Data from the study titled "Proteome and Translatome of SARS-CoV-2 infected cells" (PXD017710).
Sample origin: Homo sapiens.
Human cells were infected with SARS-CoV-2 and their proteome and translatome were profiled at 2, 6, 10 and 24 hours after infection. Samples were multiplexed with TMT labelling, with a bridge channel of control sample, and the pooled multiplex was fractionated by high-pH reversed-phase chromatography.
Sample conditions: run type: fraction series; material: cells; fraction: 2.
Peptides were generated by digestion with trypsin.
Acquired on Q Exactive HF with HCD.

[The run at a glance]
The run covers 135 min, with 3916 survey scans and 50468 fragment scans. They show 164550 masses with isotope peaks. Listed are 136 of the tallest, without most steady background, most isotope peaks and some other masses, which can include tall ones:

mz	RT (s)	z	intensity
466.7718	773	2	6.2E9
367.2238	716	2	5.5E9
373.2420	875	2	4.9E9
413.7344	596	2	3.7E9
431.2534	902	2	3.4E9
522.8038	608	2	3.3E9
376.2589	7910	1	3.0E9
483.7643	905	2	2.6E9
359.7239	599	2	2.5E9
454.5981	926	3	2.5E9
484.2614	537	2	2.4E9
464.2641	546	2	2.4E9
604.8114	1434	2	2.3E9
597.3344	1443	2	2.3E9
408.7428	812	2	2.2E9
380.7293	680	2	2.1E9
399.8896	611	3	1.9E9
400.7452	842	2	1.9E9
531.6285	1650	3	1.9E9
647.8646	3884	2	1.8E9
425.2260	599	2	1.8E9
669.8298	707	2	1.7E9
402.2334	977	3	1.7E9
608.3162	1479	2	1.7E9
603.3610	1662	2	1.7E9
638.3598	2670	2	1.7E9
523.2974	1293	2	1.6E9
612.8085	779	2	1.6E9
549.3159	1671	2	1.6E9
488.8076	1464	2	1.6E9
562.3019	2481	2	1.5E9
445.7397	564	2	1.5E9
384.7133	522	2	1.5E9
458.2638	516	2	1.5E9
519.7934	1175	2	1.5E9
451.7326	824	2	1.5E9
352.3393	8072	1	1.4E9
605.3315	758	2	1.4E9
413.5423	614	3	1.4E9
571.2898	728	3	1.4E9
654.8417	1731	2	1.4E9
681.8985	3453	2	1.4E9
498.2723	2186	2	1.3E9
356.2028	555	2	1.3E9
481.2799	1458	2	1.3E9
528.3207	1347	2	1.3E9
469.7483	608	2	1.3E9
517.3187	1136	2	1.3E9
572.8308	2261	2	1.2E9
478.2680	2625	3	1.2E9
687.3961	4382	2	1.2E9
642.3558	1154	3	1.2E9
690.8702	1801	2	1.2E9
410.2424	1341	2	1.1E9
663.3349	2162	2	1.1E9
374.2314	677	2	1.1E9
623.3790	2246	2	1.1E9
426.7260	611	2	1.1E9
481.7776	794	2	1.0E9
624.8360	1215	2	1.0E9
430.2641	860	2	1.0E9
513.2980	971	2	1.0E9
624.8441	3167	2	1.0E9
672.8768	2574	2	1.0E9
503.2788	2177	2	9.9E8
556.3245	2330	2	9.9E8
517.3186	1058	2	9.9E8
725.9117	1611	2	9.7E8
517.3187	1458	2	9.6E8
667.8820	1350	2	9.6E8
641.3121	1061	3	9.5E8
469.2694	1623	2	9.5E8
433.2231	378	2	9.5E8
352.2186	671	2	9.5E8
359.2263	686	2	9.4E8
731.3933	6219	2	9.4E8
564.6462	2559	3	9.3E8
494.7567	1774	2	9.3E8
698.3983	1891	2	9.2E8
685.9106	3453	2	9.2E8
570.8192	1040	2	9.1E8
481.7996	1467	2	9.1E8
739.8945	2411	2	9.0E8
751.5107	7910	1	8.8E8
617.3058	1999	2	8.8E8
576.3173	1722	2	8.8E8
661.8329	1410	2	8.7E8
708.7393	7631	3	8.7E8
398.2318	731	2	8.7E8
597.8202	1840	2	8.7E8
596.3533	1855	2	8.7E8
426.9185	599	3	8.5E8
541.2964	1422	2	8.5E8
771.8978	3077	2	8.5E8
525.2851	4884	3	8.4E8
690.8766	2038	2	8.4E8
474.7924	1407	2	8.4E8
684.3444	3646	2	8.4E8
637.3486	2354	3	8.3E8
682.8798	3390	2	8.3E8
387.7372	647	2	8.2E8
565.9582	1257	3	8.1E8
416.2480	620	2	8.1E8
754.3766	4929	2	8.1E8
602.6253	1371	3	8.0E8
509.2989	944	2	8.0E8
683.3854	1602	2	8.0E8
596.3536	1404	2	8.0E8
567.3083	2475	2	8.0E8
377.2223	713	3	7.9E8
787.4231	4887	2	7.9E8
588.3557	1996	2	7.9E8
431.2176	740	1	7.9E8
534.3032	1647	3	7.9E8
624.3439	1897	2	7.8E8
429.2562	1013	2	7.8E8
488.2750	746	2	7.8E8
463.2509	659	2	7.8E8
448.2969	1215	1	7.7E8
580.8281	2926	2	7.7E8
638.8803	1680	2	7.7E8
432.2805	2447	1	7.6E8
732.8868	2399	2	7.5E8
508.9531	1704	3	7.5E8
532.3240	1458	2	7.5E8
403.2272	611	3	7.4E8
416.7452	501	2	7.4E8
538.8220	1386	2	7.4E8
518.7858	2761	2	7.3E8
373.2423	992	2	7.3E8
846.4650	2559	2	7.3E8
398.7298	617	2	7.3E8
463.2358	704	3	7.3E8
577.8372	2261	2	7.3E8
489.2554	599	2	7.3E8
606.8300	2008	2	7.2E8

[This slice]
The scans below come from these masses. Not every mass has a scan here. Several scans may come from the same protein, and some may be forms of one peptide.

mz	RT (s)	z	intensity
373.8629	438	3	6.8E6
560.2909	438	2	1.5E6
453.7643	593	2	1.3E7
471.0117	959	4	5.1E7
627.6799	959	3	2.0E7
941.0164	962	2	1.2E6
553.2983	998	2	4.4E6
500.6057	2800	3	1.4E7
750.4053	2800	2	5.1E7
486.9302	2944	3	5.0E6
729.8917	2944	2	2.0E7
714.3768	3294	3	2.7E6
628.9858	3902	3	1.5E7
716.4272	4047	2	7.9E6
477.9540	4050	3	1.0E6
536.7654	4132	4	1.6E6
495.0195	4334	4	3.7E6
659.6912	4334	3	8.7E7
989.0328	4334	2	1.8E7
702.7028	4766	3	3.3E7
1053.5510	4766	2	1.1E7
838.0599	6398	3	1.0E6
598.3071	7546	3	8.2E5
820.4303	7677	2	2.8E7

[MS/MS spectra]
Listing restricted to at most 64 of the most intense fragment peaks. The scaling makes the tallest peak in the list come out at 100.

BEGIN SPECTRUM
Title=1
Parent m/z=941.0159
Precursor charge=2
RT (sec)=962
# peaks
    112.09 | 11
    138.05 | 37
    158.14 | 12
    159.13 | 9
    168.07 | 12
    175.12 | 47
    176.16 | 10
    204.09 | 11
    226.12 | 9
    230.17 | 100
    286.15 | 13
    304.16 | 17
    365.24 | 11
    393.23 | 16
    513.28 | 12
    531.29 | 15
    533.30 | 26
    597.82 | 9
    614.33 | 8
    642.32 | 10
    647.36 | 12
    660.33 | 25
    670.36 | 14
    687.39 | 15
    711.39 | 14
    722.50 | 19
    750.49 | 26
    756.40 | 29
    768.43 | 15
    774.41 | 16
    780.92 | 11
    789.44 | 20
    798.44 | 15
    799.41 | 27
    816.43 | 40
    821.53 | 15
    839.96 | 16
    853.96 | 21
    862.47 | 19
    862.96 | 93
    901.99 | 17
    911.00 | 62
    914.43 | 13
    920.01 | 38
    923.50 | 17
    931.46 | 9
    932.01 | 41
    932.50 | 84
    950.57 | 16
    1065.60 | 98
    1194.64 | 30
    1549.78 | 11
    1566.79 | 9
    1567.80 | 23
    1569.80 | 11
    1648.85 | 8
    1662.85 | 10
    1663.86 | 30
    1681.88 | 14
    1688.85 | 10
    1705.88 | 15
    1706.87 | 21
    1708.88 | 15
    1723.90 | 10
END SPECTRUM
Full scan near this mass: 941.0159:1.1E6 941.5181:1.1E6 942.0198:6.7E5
Peptide call: (tmt)-YK(tmt)AEDEVQRER
P(correct): 0.99
Source protein: Heat shock 70 kDa protein 1A (HSPA1A, P0DMV8)
Ions assigned: [(230.17, "tag ion"), (1065.60, "b5"), (932.50, "precursor-NH3++"), (175.12, "y1"), (932.01, "precursor-H2O++"), (816.43, "y6"), (1194.64, "b6"), (799.41, "y6-NH3"), (750.49, "b2"), (533.30, "b5++"), (853.96, "b10++"), (789.44, "b9++"), (722.50, "a2"), (304.16, "y2"), (393.23, "b1"), (950.57, "b4"), (687.39, "y5"), (821.53, "b3"), (670.36, "y5-NH3"), (711.39, "b8++"), (914.43, "y7-NH3"), (286.15, "y2-H2O"), (647.36, "b7++"), (513.28, "int EVQR"), (112.09, "immonium R-NH3"), (780.92, "b9-NH3++"), (365.24, "a1"), (597.82, "b6++"), (931.46, "y7")]

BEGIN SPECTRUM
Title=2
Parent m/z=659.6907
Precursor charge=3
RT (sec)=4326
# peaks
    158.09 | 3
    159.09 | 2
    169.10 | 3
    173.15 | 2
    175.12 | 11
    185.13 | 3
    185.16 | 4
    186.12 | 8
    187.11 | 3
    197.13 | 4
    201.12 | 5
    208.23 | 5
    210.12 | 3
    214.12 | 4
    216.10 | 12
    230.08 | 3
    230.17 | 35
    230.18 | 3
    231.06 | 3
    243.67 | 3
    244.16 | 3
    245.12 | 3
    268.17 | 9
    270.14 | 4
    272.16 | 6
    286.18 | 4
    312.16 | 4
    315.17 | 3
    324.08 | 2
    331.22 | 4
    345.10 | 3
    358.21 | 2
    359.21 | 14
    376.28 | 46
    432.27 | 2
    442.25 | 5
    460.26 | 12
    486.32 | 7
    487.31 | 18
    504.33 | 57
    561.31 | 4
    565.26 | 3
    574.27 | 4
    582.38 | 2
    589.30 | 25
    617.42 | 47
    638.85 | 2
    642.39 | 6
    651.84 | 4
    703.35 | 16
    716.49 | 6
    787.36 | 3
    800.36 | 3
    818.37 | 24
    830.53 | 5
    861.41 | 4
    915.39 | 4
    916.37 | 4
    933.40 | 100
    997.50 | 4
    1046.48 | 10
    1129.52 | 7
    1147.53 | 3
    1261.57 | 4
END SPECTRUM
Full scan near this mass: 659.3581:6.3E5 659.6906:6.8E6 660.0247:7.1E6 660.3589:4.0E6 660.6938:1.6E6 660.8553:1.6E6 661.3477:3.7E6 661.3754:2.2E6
Peptide call: (tmt)-ETENDDLTNVIQK(tmt)
P(correct): 0.99
Source protein: Importin-7 (IPO7, O95373)
Ions assigned: [(933.40, "b6"), (504.33, "y2"), (617.42, "y3"), (376.28, "y1"), (230.17, "tag ion"), (589.30, "b3"), (818.37, "b5"), (487.31, "y2-NH3"), (703.35, "b4"), (359.21, "b1"), (460.26, "b2"), (216.10, "int TN"), (1046.48, "b7"), (186.12, "int NV-CO"), (486.32, "y2-H2O"), (1129.52, "b8-H2O"), (716.49, "y4"), (442.25, "b2-H2O"), (830.53, "y5"), (561.31, "a3"), (1261.57, "b9"), (916.37, "b6-NH3"), (915.39, "b6-H2O"), (214.12, "int NV"), (331.22, "a1"), (1147.53, "b8"), (230.08, "int ND"), (345.10, "int NDD"), (244.16, "y2-NH3++"), (315.17, "int TNV"), (231.06, "int DD"), (800.36, "b5-H2O"), (432.27, "a2")]

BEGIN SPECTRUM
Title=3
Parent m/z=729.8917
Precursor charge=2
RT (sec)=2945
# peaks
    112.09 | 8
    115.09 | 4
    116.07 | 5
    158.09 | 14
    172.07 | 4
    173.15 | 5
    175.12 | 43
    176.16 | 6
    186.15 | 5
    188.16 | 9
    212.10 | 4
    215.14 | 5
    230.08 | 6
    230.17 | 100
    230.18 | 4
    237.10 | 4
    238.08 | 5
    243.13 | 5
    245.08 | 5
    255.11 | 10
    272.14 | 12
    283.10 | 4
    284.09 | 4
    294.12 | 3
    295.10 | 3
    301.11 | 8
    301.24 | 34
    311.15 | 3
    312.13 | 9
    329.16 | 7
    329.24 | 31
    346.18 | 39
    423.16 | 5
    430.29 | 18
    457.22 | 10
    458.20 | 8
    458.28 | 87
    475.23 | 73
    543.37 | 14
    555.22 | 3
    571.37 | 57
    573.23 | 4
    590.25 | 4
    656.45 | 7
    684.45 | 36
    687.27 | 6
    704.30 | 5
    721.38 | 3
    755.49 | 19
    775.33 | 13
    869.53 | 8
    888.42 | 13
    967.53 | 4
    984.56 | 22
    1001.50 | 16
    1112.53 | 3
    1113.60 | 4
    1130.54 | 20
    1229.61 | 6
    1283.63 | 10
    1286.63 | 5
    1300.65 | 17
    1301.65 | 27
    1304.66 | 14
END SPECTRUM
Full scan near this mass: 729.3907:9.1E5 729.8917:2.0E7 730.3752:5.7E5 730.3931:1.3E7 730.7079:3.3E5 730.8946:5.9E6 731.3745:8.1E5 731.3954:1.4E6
Peptide call: (tmt)-VEIIANDQ(deam)GNR
P(correct): 0.75
Next best: (tmt)-VEILANDQ(deam)GNR - 0.20
I/L variants: identical fragment masses.
Source protein: Heat shock 70 kDa protein 1A (HSPA1A, P0DMV8) (or a close relative)
Ions assigned, assuming the first: [(230.17, "tag ion"), (458.28, "b2"), (475.23, "y4"), (571.37, "b3"), (175.12, "y1"), (346.18, "y3"), (684.45, "b4"), (301.24, "a1"), (329.24, "b1"), (984.56, "b7"), (1130.54, "y10"), (755.49, "b5"), (430.29, "a2"), (1001.50, "y9"), (158.09, "y1-NH3"), (543.37, "a3"), (775.33, "y7"), (888.42, "y8"), (272.14, "y2-NH3"), (457.22, "y4-H2O"), (112.09, "immonium R-NH3"), (458.20, "y4-NH3"), (301.11, "int AND"), (869.53, "b6"), (329.16, "y3-NH3"), (656.45, "a4"), (687.27, "y6-NH3"), (230.08, "int ND"), (215.14, "int EI-CO"), (704.30, "y6"), (245.08, "int DQ(deam)"), (243.13, "int EI"), (172.07, "int GN"), (573.23, "y5-NH3"), (590.25, "y5"), (967.53, "b7-NH3"), (1113.60, "b8"), (721.38, "precursor-NH3++"), (1112.53, "y10-H2O")]

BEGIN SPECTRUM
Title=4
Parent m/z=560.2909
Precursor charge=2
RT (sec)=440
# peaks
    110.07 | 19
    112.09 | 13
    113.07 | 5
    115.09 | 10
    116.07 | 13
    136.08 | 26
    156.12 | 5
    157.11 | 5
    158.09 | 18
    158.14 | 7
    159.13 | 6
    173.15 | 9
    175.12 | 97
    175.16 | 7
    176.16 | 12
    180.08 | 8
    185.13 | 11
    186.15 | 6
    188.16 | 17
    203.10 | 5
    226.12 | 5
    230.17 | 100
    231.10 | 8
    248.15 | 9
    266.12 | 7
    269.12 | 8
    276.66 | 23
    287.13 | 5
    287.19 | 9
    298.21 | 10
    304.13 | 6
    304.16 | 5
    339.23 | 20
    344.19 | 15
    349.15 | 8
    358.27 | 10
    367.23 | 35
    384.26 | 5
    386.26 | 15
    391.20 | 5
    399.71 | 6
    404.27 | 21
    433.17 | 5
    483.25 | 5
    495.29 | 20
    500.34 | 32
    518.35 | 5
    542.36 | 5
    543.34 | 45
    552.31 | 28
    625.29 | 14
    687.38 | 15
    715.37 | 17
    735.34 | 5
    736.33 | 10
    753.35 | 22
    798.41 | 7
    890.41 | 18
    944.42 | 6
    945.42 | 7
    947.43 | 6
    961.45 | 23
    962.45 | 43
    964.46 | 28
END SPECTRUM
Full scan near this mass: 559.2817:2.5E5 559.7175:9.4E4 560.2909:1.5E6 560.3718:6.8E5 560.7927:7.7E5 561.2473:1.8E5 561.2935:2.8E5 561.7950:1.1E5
Peptide call: (tmt)-HQGYTER
P(correct): 0.99
Source protein: Ufm1-specific protease 2 (UFSP2, Q9NUQ7)
Ions assigned: [(230.17, "tag ion"), (175.12, "y1"), (367.23, "b1"), (552.31, "b3"), (136.08, "immonium Y"), (753.35, "y6"), (339.23, "a1"), (495.29, "b2"), (110.07, "immonium H"), (158.09, "y1-NH3"), (715.37, "b4"), (687.38, "a4"), (625.29, "y5"), (112.09, "immonium R-NH3"), (736.33, "y6-NH3"), (349.15, "int QGY"), (798.41, "b5-H2O"), (399.71, "b5-H2O++"), (304.16, "y2"), (157.11, "y1-H2O"), (735.34, "y6-H2O"), (287.13, "y2-NH3")]

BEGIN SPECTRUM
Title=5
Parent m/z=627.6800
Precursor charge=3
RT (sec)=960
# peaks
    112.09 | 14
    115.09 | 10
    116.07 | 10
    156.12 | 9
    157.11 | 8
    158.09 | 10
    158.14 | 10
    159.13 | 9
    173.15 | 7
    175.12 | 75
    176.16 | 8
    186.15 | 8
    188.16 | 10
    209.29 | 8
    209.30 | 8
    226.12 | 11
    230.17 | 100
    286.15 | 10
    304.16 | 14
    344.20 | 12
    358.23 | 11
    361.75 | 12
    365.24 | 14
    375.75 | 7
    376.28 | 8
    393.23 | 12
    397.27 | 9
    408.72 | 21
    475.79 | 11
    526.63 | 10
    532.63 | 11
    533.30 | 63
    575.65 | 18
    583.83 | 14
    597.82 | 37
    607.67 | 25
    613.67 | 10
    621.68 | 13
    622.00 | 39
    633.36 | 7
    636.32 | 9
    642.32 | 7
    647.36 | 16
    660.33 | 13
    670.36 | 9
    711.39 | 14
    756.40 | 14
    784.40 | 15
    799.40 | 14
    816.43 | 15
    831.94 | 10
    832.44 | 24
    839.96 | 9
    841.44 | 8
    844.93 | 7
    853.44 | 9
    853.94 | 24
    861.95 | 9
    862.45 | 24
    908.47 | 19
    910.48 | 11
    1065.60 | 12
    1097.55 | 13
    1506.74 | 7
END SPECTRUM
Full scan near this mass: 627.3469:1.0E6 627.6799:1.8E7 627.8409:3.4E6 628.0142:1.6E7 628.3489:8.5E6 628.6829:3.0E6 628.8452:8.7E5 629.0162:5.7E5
Same neutral mass as scan 1, at another charge and at about the same time. Shared peaks include scan 1's b5, b5++, b6++, b7++, b8++, y1, y2 and y6.
Peptide call: (tmt)-YK(tmt)AEDEVQRER
P(correct): 0.99
Source protein: Heat shock 70 kDa protein 1A (HSPA1A, P0DMV8)
Ions assigned: [(230.17, "tag ion"), (175.12, "y1"), (533.30, "b5++"), (622.00, "precursor-NH3+++"), (597.82, "b6++"), (408.72, "y6++"), (647.36, "b7++"), (816.43, "y6"), (365.24, "a1"), (711.39, "b8++"), (799.40, "y6-NH3"), (304.16, "y2"), (112.09, "immonium R-NH3"), (621.68, "precursor-H2O+++"), (1065.60, "b5"), (393.23, "b1"), (344.20, "y5++"), (475.79, "b4++"), (286.15, "y2-H2O"), (158.09, "y1-NH3"), (670.36, "y5-NH3"), (157.11, "y1-H2O"), (375.75, "b2++")]

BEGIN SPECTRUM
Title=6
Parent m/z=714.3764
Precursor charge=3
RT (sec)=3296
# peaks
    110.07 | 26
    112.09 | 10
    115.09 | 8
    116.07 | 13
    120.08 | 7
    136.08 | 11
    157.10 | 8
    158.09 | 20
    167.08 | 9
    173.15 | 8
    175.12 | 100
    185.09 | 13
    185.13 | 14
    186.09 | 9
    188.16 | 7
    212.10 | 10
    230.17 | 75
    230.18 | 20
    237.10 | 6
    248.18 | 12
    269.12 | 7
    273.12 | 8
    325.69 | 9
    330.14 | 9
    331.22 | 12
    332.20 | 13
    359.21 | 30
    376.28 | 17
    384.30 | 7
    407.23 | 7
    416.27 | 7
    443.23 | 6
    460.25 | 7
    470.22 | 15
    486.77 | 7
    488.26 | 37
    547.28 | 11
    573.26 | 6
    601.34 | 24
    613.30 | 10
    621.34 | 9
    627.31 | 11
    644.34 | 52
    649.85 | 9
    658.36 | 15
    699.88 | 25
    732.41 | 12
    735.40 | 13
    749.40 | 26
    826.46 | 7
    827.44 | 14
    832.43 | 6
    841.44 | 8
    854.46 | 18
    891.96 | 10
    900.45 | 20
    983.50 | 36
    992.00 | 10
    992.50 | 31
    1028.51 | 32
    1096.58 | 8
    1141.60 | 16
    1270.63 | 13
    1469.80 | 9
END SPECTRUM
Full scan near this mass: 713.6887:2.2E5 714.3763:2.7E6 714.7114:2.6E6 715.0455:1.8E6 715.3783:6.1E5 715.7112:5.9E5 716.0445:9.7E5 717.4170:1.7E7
Peptide call: (tmt)-EELNRELGAGQAPSLGDR
P(correct): 0.99
Source protein: Cytochrome P450 2S1 (CYP2S1, Q96SQ9)
Ions assigned: [(175.12, "y1"), (230.17, "tag ion"), (644.34, "y6"), (488.26, "b2"), (983.50, "b6-NH3"), (1028.51, "y11"), (359.21, "b1"), (749.40, "b12++"), (601.34, "b3"), (900.45, "y9"), (158.09, "y1-NH3"), (854.46, "b5-NH3"), (1141.60, "y12"), (470.22, "int PSLGD"), (827.44, "y16++"), (1270.63, "y13"), (185.09, "int PS"), (331.22, "a1"), (627.31, "y6-NH3"), (547.28, "y5"), (112.09, "immonium R-NH3"), (891.96, "y17++"), (649.85, "b10++"), (621.34, "b9++"), (186.09, "int GQ"), (330.14, "y3-NH3"), (167.08, "int PS-H2O"), (157.10, "int PS-CO"), (1096.58, "b7-NH3"), (841.44, "b14++"), (273.12, "y2-NH3"), (460.25, "y4"), (443.23, "y4-NH3"), (832.43, "b14-H2O++")]

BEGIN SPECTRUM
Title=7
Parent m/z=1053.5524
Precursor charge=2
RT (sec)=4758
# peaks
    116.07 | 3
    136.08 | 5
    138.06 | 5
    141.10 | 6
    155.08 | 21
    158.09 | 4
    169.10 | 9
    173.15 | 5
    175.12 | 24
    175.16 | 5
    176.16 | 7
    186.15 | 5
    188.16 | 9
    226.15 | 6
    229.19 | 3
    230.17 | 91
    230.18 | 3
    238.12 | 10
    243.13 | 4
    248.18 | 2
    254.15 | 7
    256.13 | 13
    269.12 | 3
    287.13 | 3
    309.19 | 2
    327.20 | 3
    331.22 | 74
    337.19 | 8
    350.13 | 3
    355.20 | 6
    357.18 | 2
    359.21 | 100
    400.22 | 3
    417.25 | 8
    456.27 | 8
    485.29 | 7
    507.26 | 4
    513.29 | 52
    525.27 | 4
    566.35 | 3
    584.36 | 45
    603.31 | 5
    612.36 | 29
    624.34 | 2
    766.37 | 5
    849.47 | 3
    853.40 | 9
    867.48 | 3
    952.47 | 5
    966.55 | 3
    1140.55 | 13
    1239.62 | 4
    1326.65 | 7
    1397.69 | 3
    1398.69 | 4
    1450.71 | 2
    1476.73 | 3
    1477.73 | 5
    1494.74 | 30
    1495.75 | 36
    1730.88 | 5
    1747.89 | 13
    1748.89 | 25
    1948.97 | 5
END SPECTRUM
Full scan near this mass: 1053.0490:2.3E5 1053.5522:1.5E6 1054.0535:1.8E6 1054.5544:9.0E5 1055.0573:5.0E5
Peptide call: (tmt)-EPGVPASVSTVSYGELER
P(correct): 0.99
Source protein: Isoform 2 of Myosin-14 (MYH14, Q7Z406-2)
Ions assigned: [(359.21, "b1"), (230.17, "tag ion"), (331.22, "a1"), (513.29, "b3"), (584.36, "a4"), (1495.75, "y14 isotope"), (1494.74, "y14"), (612.36, "b4"), (1748.89, "y17 isotope"), (175.12, "y1"), (155.08, "int PG"), (1747.89, "y17"), (256.13, "int PAS"), (1140.55, "y10"), (238.12, "int PAS-H2O"), (853.40, "y7"), (169.10, "int PA"), (417.25, "y3"), (456.27, "b2"), (485.29, "a3"), (254.15, "int PGV"), (1326.65, "y12"), (355.20, "int VPAS"), (141.10, "int PA-CO"), (952.47, "y8"), (1477.73, "y14-H2O isotope"), (603.31, "y5"), (766.37, "y6"), (136.08, "immonium Y"), (1239.62, "y11"), (1398.69, "y13 isotope"), (158.09, "y1-NH3"), (243.13, "int EL"), (1397.69, "y13"), (867.48, "b7"), (849.47, "b7-H2O"), (966.55, "b8"), (1476.73, "y14-H2O"), (400.22, "y3-NH3"), (287.13, "y2-NH3"), (350.13, "int YGE")]

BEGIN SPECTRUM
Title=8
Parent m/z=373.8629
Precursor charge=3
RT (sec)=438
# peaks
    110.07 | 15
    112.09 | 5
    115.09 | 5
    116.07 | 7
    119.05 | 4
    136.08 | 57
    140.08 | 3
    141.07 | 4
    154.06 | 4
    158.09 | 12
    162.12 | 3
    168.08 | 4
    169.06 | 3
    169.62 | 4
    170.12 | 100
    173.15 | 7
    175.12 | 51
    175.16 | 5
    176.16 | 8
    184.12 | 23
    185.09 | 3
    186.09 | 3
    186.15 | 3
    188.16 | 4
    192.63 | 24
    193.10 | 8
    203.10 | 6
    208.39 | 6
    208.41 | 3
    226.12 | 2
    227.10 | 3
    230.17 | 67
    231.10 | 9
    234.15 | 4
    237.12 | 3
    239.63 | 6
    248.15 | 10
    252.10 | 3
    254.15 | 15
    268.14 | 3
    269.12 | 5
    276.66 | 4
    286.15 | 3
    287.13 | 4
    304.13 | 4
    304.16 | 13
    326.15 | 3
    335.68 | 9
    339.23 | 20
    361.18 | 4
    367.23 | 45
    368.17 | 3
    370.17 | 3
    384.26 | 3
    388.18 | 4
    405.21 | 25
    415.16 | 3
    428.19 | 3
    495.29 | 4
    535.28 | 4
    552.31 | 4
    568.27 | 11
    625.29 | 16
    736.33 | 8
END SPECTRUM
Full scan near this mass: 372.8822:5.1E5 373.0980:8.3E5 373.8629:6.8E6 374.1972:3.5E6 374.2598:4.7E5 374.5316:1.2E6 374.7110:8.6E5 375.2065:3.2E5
Same neutral mass as scan 4, at another charge and at about the same time. The peaks in common include that scan's b1, b2, b3, y1, y2 and y5.
Peptide call: (tmt)-HQGYTER
P(correct): 0.99
Source protein: Ufm1-specific protease 2 (UFSP2, Q9NUQ7)
Ions assigned: [(230.17, "tag ion"), (136.08, "immonium Y"), (175.12, "y1"), (367.23, "b1"), (405.21, "y3"), (184.12, "b1++"), (339.23, "a1"), (625.29, "y5"), (110.07, "immonium H"), (304.16, "y2"), (158.09, "y1-NH3"), (568.27, "y4"), (248.15, "b2++"), (231.10, "int TE"), (736.33, "y6-NH3"), (203.10, "int TE-CO"), (239.63, "b2-NH3++"), (112.09, "immonium R-NH3"), (552.31, "b3"), (287.13, "y2-NH3"), (276.66, "b3++"), (535.28, "b3-NH3"), (495.29, "b2"), (388.18, "y3-NH3"), (268.14, "b3-NH3++"), (286.15, "y2-H2O"), (368.17, "y6-H2O++"), (186.09, "int QG")]

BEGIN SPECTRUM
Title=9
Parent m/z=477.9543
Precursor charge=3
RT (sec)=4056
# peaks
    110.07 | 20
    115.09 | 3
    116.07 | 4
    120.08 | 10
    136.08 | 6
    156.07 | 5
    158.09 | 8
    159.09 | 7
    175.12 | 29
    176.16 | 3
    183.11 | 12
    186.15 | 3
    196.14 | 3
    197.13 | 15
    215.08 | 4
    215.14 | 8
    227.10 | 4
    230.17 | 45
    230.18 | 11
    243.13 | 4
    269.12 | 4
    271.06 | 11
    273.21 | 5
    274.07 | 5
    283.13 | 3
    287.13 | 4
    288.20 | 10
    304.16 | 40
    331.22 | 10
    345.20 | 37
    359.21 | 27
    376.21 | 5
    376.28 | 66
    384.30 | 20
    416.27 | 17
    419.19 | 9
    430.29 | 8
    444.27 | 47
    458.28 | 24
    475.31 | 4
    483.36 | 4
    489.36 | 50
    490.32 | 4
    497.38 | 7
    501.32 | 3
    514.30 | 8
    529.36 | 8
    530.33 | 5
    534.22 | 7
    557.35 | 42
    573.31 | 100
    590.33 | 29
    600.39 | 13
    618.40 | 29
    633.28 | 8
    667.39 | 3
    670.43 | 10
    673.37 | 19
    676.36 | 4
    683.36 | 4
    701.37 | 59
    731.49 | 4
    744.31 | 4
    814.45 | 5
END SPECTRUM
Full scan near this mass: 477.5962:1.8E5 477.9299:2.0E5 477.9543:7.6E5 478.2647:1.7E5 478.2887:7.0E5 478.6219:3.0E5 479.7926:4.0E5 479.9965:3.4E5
Peptide call: (tmt)-EVDQIELK(tmt)
P(correct): 0.99
Source protein: Exocyst complex component 1 (EXOC1, Q9NV70)
Ions assigned: [(573.31, "b3"), (376.28, "y1"), (701.37, "b4"), (489.36, "y2"), (230.17, "tag ion"), (618.40, "y3"), (359.21, "b1"), (458.28, "b2"), (673.37, "a4"), (600.39, "y3-H2O"), (331.22, "a1"), (215.14, "int IE-CO"), (430.29, "a2"), (814.45, "b5"), (243.13, "int IE"), (731.49, "y4"), (683.36, "b4-H2O")]

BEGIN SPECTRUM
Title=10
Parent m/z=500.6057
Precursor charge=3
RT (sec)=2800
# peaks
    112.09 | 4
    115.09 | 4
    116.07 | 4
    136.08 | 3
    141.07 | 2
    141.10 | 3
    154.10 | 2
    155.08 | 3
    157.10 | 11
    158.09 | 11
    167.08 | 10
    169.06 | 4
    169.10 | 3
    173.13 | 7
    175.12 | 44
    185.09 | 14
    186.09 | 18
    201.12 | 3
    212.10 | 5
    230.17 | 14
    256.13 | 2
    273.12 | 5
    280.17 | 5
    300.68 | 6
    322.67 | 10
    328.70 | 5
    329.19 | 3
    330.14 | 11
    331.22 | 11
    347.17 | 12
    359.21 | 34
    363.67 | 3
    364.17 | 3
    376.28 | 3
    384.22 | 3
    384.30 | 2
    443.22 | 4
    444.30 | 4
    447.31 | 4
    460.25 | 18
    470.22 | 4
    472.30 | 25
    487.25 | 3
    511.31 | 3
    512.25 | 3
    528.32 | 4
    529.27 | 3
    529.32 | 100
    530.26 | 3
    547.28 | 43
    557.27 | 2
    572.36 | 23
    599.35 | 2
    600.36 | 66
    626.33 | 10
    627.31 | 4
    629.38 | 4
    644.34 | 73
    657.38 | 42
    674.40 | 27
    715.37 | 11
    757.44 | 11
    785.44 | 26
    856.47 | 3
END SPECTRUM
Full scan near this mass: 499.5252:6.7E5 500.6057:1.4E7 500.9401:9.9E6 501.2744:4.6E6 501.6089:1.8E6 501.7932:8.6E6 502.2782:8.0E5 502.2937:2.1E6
Against scan 6, the neutral mass is about 641.31 Da lighter. Recurring here: scan 6's b1, y1, y4, y5 and y6.
Peptide call: (tmt)-ELGAGQAPSLGDR
P(correct): 0.99
Source protein: Cytochrome P450 2S1 (CYP2S1, Q96SQ9)
Ions assigned: [(529.32, "b3"), (644.34, "y6"), (600.36, "b4"), (175.12, "y1"), (547.28, "y5"), (657.38, "b5"), (359.21, "b1"), (785.44, "b6"), (472.30, "b2"), (572.36, "a4"), (460.25, "y4"), (186.09, "int GQ"), (185.09, "int PS"), (230.17, "tag ion"), (347.17, "y3"), (158.09, "y1-NH3"), (757.44, "a6"), (331.22, "a1"), (330.14, "y3-NH3"), (157.10, "int PS-CO"), (715.37, "y7"), (626.33, "y6-H2O"), (167.08, "int PS-H2O"), (322.67, "y6++"), (173.13, "int SL-CO"), (273.12, "y2-NH3"), (444.30, "a2"), (443.22, "y4-NH3"), (112.09, "immonium R-NH3"), (627.31, "y6-NH3"), (470.22, "int PSLGD"), (629.38, "a5"), (530.26, "y5-NH3"), (201.12, "int SL"), (529.27, "y5-H2O"), (856.47, "b7"), (141.10, "int AP-CO"), (169.10, "int AP"), (511.31, "b3-H2O"), (256.13, "int APS")]

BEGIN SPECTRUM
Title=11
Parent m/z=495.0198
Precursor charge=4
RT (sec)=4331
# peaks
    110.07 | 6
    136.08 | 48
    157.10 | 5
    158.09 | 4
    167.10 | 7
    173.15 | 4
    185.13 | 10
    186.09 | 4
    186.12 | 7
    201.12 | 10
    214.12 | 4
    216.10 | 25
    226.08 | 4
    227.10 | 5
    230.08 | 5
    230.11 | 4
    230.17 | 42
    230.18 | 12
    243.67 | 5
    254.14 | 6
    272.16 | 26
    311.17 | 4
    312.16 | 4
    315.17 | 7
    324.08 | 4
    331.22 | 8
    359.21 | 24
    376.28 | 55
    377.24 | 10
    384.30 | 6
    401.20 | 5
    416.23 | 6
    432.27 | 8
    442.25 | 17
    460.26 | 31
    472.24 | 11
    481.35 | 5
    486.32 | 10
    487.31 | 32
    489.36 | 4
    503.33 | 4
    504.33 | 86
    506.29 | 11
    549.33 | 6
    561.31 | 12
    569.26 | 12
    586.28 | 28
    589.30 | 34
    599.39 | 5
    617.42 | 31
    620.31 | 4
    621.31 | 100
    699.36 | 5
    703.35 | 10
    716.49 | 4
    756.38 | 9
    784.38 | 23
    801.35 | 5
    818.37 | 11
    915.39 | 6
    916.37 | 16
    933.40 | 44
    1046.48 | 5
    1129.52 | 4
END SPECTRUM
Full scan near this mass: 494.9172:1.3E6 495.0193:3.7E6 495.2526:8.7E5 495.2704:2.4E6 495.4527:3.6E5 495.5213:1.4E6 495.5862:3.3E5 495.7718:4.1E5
Same neutral mass as scan 2, in a different charge state and at about the same time. Shared peaks include that scan's b4, b5, b6, b7, y1, y2, y3 and y4.
Peptide call: (tmt)-ETENDDLTNVIQK(tmt)
P(correct): 0.99
Source protein: Importin-7 (IPO7, O95373)
Ions assigned: [(504.33, "y2"), (376.28, "y1"), (933.40, "b6"), (230.17, "tag ion"), (589.30, "b3"), (487.31, "y2-NH3"), (617.42, "y3"), (460.26, "b2"), (216.10, "int TN"), (359.21, "b1"), (442.25, "b2-H2O"), (916.37, "b6-NH3"), (561.31, "a3"), (818.37, "b5"), (703.35, "b4"), (486.32, "y2-H2O"), (331.22, "a1"), (432.27, "a2"), (186.12, "int NV-CO"), (315.17, "int TNV"), (915.39, "b6-H2O"), (801.35, "b5-NH3"), (1046.48, "b7"), (230.08, "int ND"), (716.49, "y4"), (1129.52, "b8-H2O"), (214.12, "int NV")]

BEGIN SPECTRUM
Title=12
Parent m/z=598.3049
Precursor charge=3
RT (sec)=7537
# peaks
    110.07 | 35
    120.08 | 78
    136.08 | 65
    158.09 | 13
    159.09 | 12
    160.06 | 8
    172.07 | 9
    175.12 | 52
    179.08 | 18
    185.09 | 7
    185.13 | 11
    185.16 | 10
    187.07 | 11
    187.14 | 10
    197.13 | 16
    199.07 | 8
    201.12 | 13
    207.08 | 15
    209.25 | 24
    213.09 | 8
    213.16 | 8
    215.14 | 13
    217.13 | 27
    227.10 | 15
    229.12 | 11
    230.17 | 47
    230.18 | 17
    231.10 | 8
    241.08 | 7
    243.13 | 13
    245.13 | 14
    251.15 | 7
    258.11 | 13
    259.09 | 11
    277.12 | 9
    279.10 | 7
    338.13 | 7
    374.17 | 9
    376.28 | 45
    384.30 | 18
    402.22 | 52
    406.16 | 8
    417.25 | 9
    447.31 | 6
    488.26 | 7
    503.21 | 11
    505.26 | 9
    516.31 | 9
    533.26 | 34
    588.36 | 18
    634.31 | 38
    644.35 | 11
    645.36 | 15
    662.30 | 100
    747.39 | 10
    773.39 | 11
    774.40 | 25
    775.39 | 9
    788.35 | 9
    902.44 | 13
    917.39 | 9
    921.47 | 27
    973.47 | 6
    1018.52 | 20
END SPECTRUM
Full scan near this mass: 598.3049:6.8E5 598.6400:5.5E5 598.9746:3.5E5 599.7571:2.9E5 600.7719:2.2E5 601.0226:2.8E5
Peptide call: (tmt)-GDMEIPFEEVLER
P(correct): 0.99
Source protein: Wolframin (WFS1, O76024)
Ions assigned: [(662.30, "b4"), (120.08, "immonium F"), (175.12, "y1"), (402.22, "b2"), (230.17, "tag ion"), (634.31, "a4"), (533.26, "b3"), (921.47, "y7"), (774.40, "y6"), (1018.52, "y8"), (645.36, "y5"), (158.09, "y1-NH3"), (503.21, "int PFEE"), (747.39, "a5"), (516.31, "y4"), (417.25, "y3"), (374.17, "int MEI"), (505.26, "a3"), (775.39, "b5"), (406.16, "int FEE")]

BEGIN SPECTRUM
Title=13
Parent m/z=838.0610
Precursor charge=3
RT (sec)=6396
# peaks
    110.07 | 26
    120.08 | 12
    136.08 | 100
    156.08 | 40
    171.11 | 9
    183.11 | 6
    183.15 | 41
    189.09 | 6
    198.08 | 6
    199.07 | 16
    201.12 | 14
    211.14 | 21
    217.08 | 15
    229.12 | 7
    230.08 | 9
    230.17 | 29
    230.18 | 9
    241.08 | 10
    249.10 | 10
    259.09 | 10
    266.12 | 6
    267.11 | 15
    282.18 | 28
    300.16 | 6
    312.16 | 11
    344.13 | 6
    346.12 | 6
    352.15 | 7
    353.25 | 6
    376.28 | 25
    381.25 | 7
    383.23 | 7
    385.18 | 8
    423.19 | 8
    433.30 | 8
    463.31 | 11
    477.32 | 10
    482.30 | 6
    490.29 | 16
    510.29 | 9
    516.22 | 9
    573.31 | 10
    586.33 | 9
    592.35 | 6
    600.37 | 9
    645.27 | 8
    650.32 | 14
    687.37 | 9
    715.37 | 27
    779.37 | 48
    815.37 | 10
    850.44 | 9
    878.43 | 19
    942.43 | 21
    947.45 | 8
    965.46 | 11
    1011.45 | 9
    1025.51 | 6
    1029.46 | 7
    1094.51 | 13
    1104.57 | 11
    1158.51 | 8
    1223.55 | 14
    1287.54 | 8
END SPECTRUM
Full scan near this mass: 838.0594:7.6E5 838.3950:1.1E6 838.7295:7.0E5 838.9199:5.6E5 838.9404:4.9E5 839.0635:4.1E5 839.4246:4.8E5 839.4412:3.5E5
Peptide call: (tmt)-M(ox)IC(cam)EYSEEVTPIAVEMTQH
P(correct): 0.99
Source protein: Importin-7 (IPO7, O95373)
Ions assigned: [(136.08, "immonium Y"), (779.37, "b4"), (156.08, "y1"), (230.17, "tag ion"), (282.18, "int PIA"), (715.37, "b4-CH4SO"), (110.07, "immonium H"), (942.43, "b5"), (878.43, "b5-CH4SO"), (490.29, "b2"), (267.11, "y2-NH3"), (650.32, "b3"), (1223.55, "b8-CH4SO"), (1094.51, "b7-CH4SO"), (965.46, "b6-CH4SO"), (815.37, "y7"), (516.22, "y4"), (586.33, "b3-CH4SO"), (1011.45, "b6-H2O"), (510.29, "int PIAVE"), (1158.51, "b7"), (385.18, "y3"), (645.27, "y5"), (1287.54, "b8"), (1029.46, "b6"), (381.25, "int PIAV"), (383.23, "int TPIA"), (300.16, "int AVE"), (1025.51, "y9"), (266.12, "y2-H2O"), (346.12, "int SEE")]

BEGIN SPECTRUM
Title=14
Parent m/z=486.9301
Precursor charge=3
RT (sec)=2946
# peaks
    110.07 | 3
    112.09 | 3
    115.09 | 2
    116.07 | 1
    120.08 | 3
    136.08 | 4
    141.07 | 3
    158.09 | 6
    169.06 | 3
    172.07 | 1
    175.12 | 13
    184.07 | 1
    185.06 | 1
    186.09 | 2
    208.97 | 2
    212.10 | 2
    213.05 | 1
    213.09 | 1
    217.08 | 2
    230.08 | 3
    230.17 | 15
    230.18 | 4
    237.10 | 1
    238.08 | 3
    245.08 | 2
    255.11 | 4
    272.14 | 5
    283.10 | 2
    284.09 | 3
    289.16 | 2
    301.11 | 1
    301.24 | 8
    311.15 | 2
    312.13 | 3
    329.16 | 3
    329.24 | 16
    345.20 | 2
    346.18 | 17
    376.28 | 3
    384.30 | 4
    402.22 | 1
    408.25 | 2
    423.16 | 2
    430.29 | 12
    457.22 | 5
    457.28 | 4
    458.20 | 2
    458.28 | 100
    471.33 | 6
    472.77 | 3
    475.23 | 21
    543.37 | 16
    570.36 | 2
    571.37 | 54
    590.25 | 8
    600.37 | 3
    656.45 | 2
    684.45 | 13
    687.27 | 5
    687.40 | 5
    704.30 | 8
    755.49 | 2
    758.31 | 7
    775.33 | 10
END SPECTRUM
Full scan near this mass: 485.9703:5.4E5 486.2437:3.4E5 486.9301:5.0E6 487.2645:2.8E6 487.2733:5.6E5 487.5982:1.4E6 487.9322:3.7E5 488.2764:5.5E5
Peptide call: (tmt)-VEIIANDQ(deam)GNR
P(correct): 0.80
Next best: (tmt)-VEILANDQ(deam)GNR - 0.20
I/L variants: identical fragment masses.
Source protein: Heat shock 70 kDa protein 1A (HSPA1A, P0DMV8) (or a close relative)
Ions assigned, assuming the first: [(458.28, "b2"), (571.37, "b3"), (475.23, "y4"), (346.18, "y3"), (329.24, "b1"), (543.37, "a3"), (230.17, "tag ion"), (175.12, "y1"), (684.45, "b4"), (430.29, "a2"), (775.33, "y7"), (301.24, "a1"), (704.30, "y6"), (590.25, "y5"), (758.31, "y7-NH3"), (158.09, "y1-NH3"), (457.22, "y4-H2O"), (687.27, "y6-NH3"), (272.14, "y2-NH3"), (112.09, "immonium R-NH3"), (329.16, "y3-NH3"), (230.08, "int ND"), (186.09, "int AN"), (458.20, "y4-NH3"), (656.45, "a4"), (755.49, "b5"), (245.08, "int DQ(deam)"), (289.16, "y2"), (217.08, "int DQ(deam)-CO"), (301.11, "int AND"), (172.07, "int GN")]

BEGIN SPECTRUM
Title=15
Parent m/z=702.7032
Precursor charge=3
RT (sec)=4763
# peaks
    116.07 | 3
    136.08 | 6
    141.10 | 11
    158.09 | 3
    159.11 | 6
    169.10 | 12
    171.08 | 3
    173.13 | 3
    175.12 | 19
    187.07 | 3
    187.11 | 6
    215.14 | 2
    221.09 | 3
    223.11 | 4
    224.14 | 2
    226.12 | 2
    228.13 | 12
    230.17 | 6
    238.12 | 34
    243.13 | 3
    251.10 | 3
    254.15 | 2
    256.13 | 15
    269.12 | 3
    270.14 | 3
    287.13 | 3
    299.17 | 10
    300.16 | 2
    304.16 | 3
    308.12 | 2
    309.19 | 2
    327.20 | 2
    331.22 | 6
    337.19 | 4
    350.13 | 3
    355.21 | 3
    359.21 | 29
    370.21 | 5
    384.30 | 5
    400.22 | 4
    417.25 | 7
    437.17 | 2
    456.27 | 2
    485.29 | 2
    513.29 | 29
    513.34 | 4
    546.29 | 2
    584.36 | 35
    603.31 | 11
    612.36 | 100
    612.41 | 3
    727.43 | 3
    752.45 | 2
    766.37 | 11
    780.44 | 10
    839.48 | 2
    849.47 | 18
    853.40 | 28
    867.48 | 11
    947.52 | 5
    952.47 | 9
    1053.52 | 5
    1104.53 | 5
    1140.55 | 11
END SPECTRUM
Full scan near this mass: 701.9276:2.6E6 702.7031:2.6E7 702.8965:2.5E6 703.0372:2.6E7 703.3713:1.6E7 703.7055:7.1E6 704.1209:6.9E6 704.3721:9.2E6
Same neutral mass as scan 7, at another charge and at about the same time. Shared peaks include that scan's b7, y1, y3, y5, y6, y7, y8 and y10.
Peptide call: (tmt)-EPGVPASVSTVSYGELER
P(correct): 0.99
Source protein: Isoform 2 of Myosin-14 (MYH14, Q7Z406-2)
Ions assigned: [(612.36, "b4"), (584.36, "a4"), (238.12, "int PAS-H2O"), (359.21, "b1"), (513.29, "b3"), (853.40, "y7"), (175.12, "y1"), (849.47, "b7-H2O"), (256.13, "int PAS"), (169.10, "int PA"), (603.31, "y5"), (867.48, "b7"), (1140.55, "y10"), (141.10, "int PA-CO"), (766.37, "y6"), (780.44, "b6"), (952.47, "y8"), (417.25, "y3"), (159.11, "int SV-CO"), (230.17, "tag ion"), (331.22, "a1"), (136.08, "immonium Y"), (187.11, "int SV"), (1053.52, "y9"), (223.11, "int SY-CO"), (400.22, "y3-NH3"), (243.13, "int EL"), (221.09, "int YG"), (287.13, "y2-NH3"), (350.13, "int YGE"), (158.09, "y1-NH3"), (187.07, "int GE"), (304.16, "y2"), (251.10, "int SY"), (456.27, "b2"), (546.29, "y4"), (308.12, "int SYG"), (215.14, "int EL-CO"), (752.45, "a6"), (300.16, "int GEL"), (437.17, "int SYGE"), (839.48, "a7"), (254.15, "int PGV"), (485.29, "a3")]

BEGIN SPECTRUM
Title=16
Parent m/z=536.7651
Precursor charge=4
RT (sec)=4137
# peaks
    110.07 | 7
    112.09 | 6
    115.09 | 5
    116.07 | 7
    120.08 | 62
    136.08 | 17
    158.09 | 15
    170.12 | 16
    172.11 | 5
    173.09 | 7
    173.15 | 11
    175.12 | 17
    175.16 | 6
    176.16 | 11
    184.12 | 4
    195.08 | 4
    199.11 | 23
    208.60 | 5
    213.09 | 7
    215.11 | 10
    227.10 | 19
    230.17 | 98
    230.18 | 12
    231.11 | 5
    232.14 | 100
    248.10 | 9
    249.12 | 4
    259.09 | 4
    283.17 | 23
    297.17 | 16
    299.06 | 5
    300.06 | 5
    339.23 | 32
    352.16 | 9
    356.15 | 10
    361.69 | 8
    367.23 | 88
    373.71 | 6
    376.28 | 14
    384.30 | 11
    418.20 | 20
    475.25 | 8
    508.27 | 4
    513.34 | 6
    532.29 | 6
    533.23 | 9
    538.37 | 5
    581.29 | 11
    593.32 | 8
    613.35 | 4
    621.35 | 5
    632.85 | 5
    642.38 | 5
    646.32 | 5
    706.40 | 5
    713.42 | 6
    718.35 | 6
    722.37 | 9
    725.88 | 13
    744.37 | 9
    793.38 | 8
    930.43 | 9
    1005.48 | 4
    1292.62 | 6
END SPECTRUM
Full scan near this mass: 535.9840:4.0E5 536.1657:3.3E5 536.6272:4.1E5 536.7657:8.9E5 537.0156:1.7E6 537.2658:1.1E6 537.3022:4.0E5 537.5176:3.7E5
Peptide call: (tmt)-HPEEFNPDRFLDADGR
P(correct): 0.99
Source protein: Cytochrome P450 2S1 (CYP2S1, Q96SQ9)
Ions assigned: [(232.14, "y2"), (230.17, "tag ion"), (367.23, "b1"), (120.08, "immonium F"), (339.23, "a1"), (199.11, "int PE-CO"), (418.20, "y4"), (227.10, "int PE"), (175.12, "y1"), (297.17, "b3++"), (158.09, "y1-NH3"), (581.29, "y10++"), (356.15, "int PEE"), (215.11, "y2-NH3"), (533.23, "y5"), (722.37, "b4"), (744.37, "int PDRFLD"), (793.38, "y7"), (593.32, "b3"), (361.69, "b4++"), (475.25, "y8++"), (110.07, "immonium H"), (213.09, "int PD"), (532.29, "int DRFL"), (112.09, "immonium R-NH3"), (646.32, "y6"), (259.09, "int EE"), (184.12, "b1++")]

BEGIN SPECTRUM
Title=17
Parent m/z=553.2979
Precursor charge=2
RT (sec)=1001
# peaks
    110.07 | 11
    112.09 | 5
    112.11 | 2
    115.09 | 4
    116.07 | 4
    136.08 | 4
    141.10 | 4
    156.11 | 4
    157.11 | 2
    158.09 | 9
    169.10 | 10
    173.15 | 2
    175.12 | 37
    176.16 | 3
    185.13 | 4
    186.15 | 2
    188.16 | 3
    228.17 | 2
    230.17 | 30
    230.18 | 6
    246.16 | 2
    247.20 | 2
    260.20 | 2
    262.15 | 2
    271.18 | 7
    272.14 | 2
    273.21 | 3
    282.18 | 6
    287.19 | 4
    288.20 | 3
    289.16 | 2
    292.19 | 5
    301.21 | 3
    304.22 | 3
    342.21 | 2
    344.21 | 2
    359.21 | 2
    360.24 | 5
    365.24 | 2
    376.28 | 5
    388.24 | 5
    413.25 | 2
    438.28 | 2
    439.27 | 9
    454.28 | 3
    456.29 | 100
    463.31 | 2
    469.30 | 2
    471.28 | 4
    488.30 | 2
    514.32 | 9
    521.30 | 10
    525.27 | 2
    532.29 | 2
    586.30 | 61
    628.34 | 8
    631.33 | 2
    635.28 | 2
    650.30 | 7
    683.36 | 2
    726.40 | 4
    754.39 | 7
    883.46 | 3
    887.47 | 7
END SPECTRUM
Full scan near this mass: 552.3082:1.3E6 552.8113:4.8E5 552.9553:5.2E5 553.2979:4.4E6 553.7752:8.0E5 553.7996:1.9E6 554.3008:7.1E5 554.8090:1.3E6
Peptide call: (tmt)-GTM(ox)DPALR
P(correct): 0.99
Source protein: Importin-7 (IPO7, O95373)
Ions assigned: [(456.29, "y4"), (586.30, "b4-CH4SO"), (175.12, "y1"), (230.17, "tag ion"), (169.10, "int PA"), (521.30, "precursor-CH4SO++"), (439.27, "y4-NH3"), (158.09, "y1-NH3"), (271.18, "y2-NH3"), (650.30, "b4"), (754.39, "b6-CH4SO"), (282.18, "int PAL"), (112.09, "immonium R-NH3"), (360.24, "a2"), (388.24, "b2"), (471.28, "b3-CH4SO"), (141.10, "int PA-CO"), (287.19, "b1"), (185.13, "int AL"), (288.20, "y2"), (438.28, "y4-H2O"), (342.21, "y3-NH3"), (157.11, "y1-H2O"), (683.36, "b5-CH4SO")]

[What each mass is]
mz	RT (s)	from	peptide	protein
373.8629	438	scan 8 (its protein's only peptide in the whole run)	(tmt)-HQGYTER	UFSP2 (rests on one peptide)
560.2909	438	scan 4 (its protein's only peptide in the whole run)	(tmt)-HQGYTER	UFSP2 (rests on one peptide)
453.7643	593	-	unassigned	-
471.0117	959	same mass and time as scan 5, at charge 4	(tmt)-YK(tmt)AEDEVQRER	HSPA1A
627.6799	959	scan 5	(tmt)-YK(tmt)AEDEVQRER	HSPA1A
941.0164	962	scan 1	(tmt)-YK(tmt)AEDEVQRER	HSPA1A
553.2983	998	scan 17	(tmt)-GTM(ox)DPALR	IPO7
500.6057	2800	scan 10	(tmt)-ELGAGQAPSLGDR	CYP2S1
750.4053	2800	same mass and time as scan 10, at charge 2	(tmt)-ELGAGQAPSLGDR	CYP2S1
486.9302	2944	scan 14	(tmt)-VEIIANDQ(deam)GNR (I or L uncertain)	HSPA1A (or a close relative)
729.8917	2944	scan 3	(tmt)-VEIIANDQ(deam)GNR (I or L uncertain)	HSPA1A (or a close relative)
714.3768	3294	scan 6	(tmt)-EELNRELGAGQAPSLGDR	CYP2S1
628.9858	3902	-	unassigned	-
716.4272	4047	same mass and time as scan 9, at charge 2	(tmt)-EVDQIELK(tmt)	EXOC1
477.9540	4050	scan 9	(tmt)-EVDQIELK(tmt)	EXOC1
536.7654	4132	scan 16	(tmt)-HPEEFNPDRFLDADGR	CYP2S1
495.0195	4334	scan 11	(tmt)-ETENDDLTNVIQK(tmt)	IPO7
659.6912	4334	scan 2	(tmt)-ETENDDLTNVIQK(tmt)	IPO7
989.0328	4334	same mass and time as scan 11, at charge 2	(tmt)-ETENDDLTNVIQK(tmt)	IPO7
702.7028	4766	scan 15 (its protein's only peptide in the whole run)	(tmt)-EPGVPASVSTVSYGELER	MYH14 (rests on one peptide)
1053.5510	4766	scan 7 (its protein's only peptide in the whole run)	(tmt)-EPGVPASVSTVSYGELER	MYH14 (rests on one peptide)
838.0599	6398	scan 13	(tmt)-M(ox)IC(cam)EYSEEVTPIAVEMTQH	IPO7
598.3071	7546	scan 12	(tmt)-GDMEIPFEEVLER	WFS1
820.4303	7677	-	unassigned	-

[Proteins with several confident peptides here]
- Scans 1, 3, 5 and 14: 2 peptides of Heat shock 70 kDa protein 1A (HSPA1A, P0DMV8). These scans cover residues 26-36 and 525-535 of its 641 residues. 1 of the peptides could also come from a close relative.
- Scans 2, 11, 13 and 17: 3 peptides of Importin-7 (IPO7, O95373). These scans cover residues 12-19 and 552-583 of its 1038 residues.
- Scans 6, 10 and 16: 3 peptides of Cytochrome P450 2S1 (CYP2S1, Q96SQ9). These scans cover residues 330-347 and 408-423 of its 504 residues.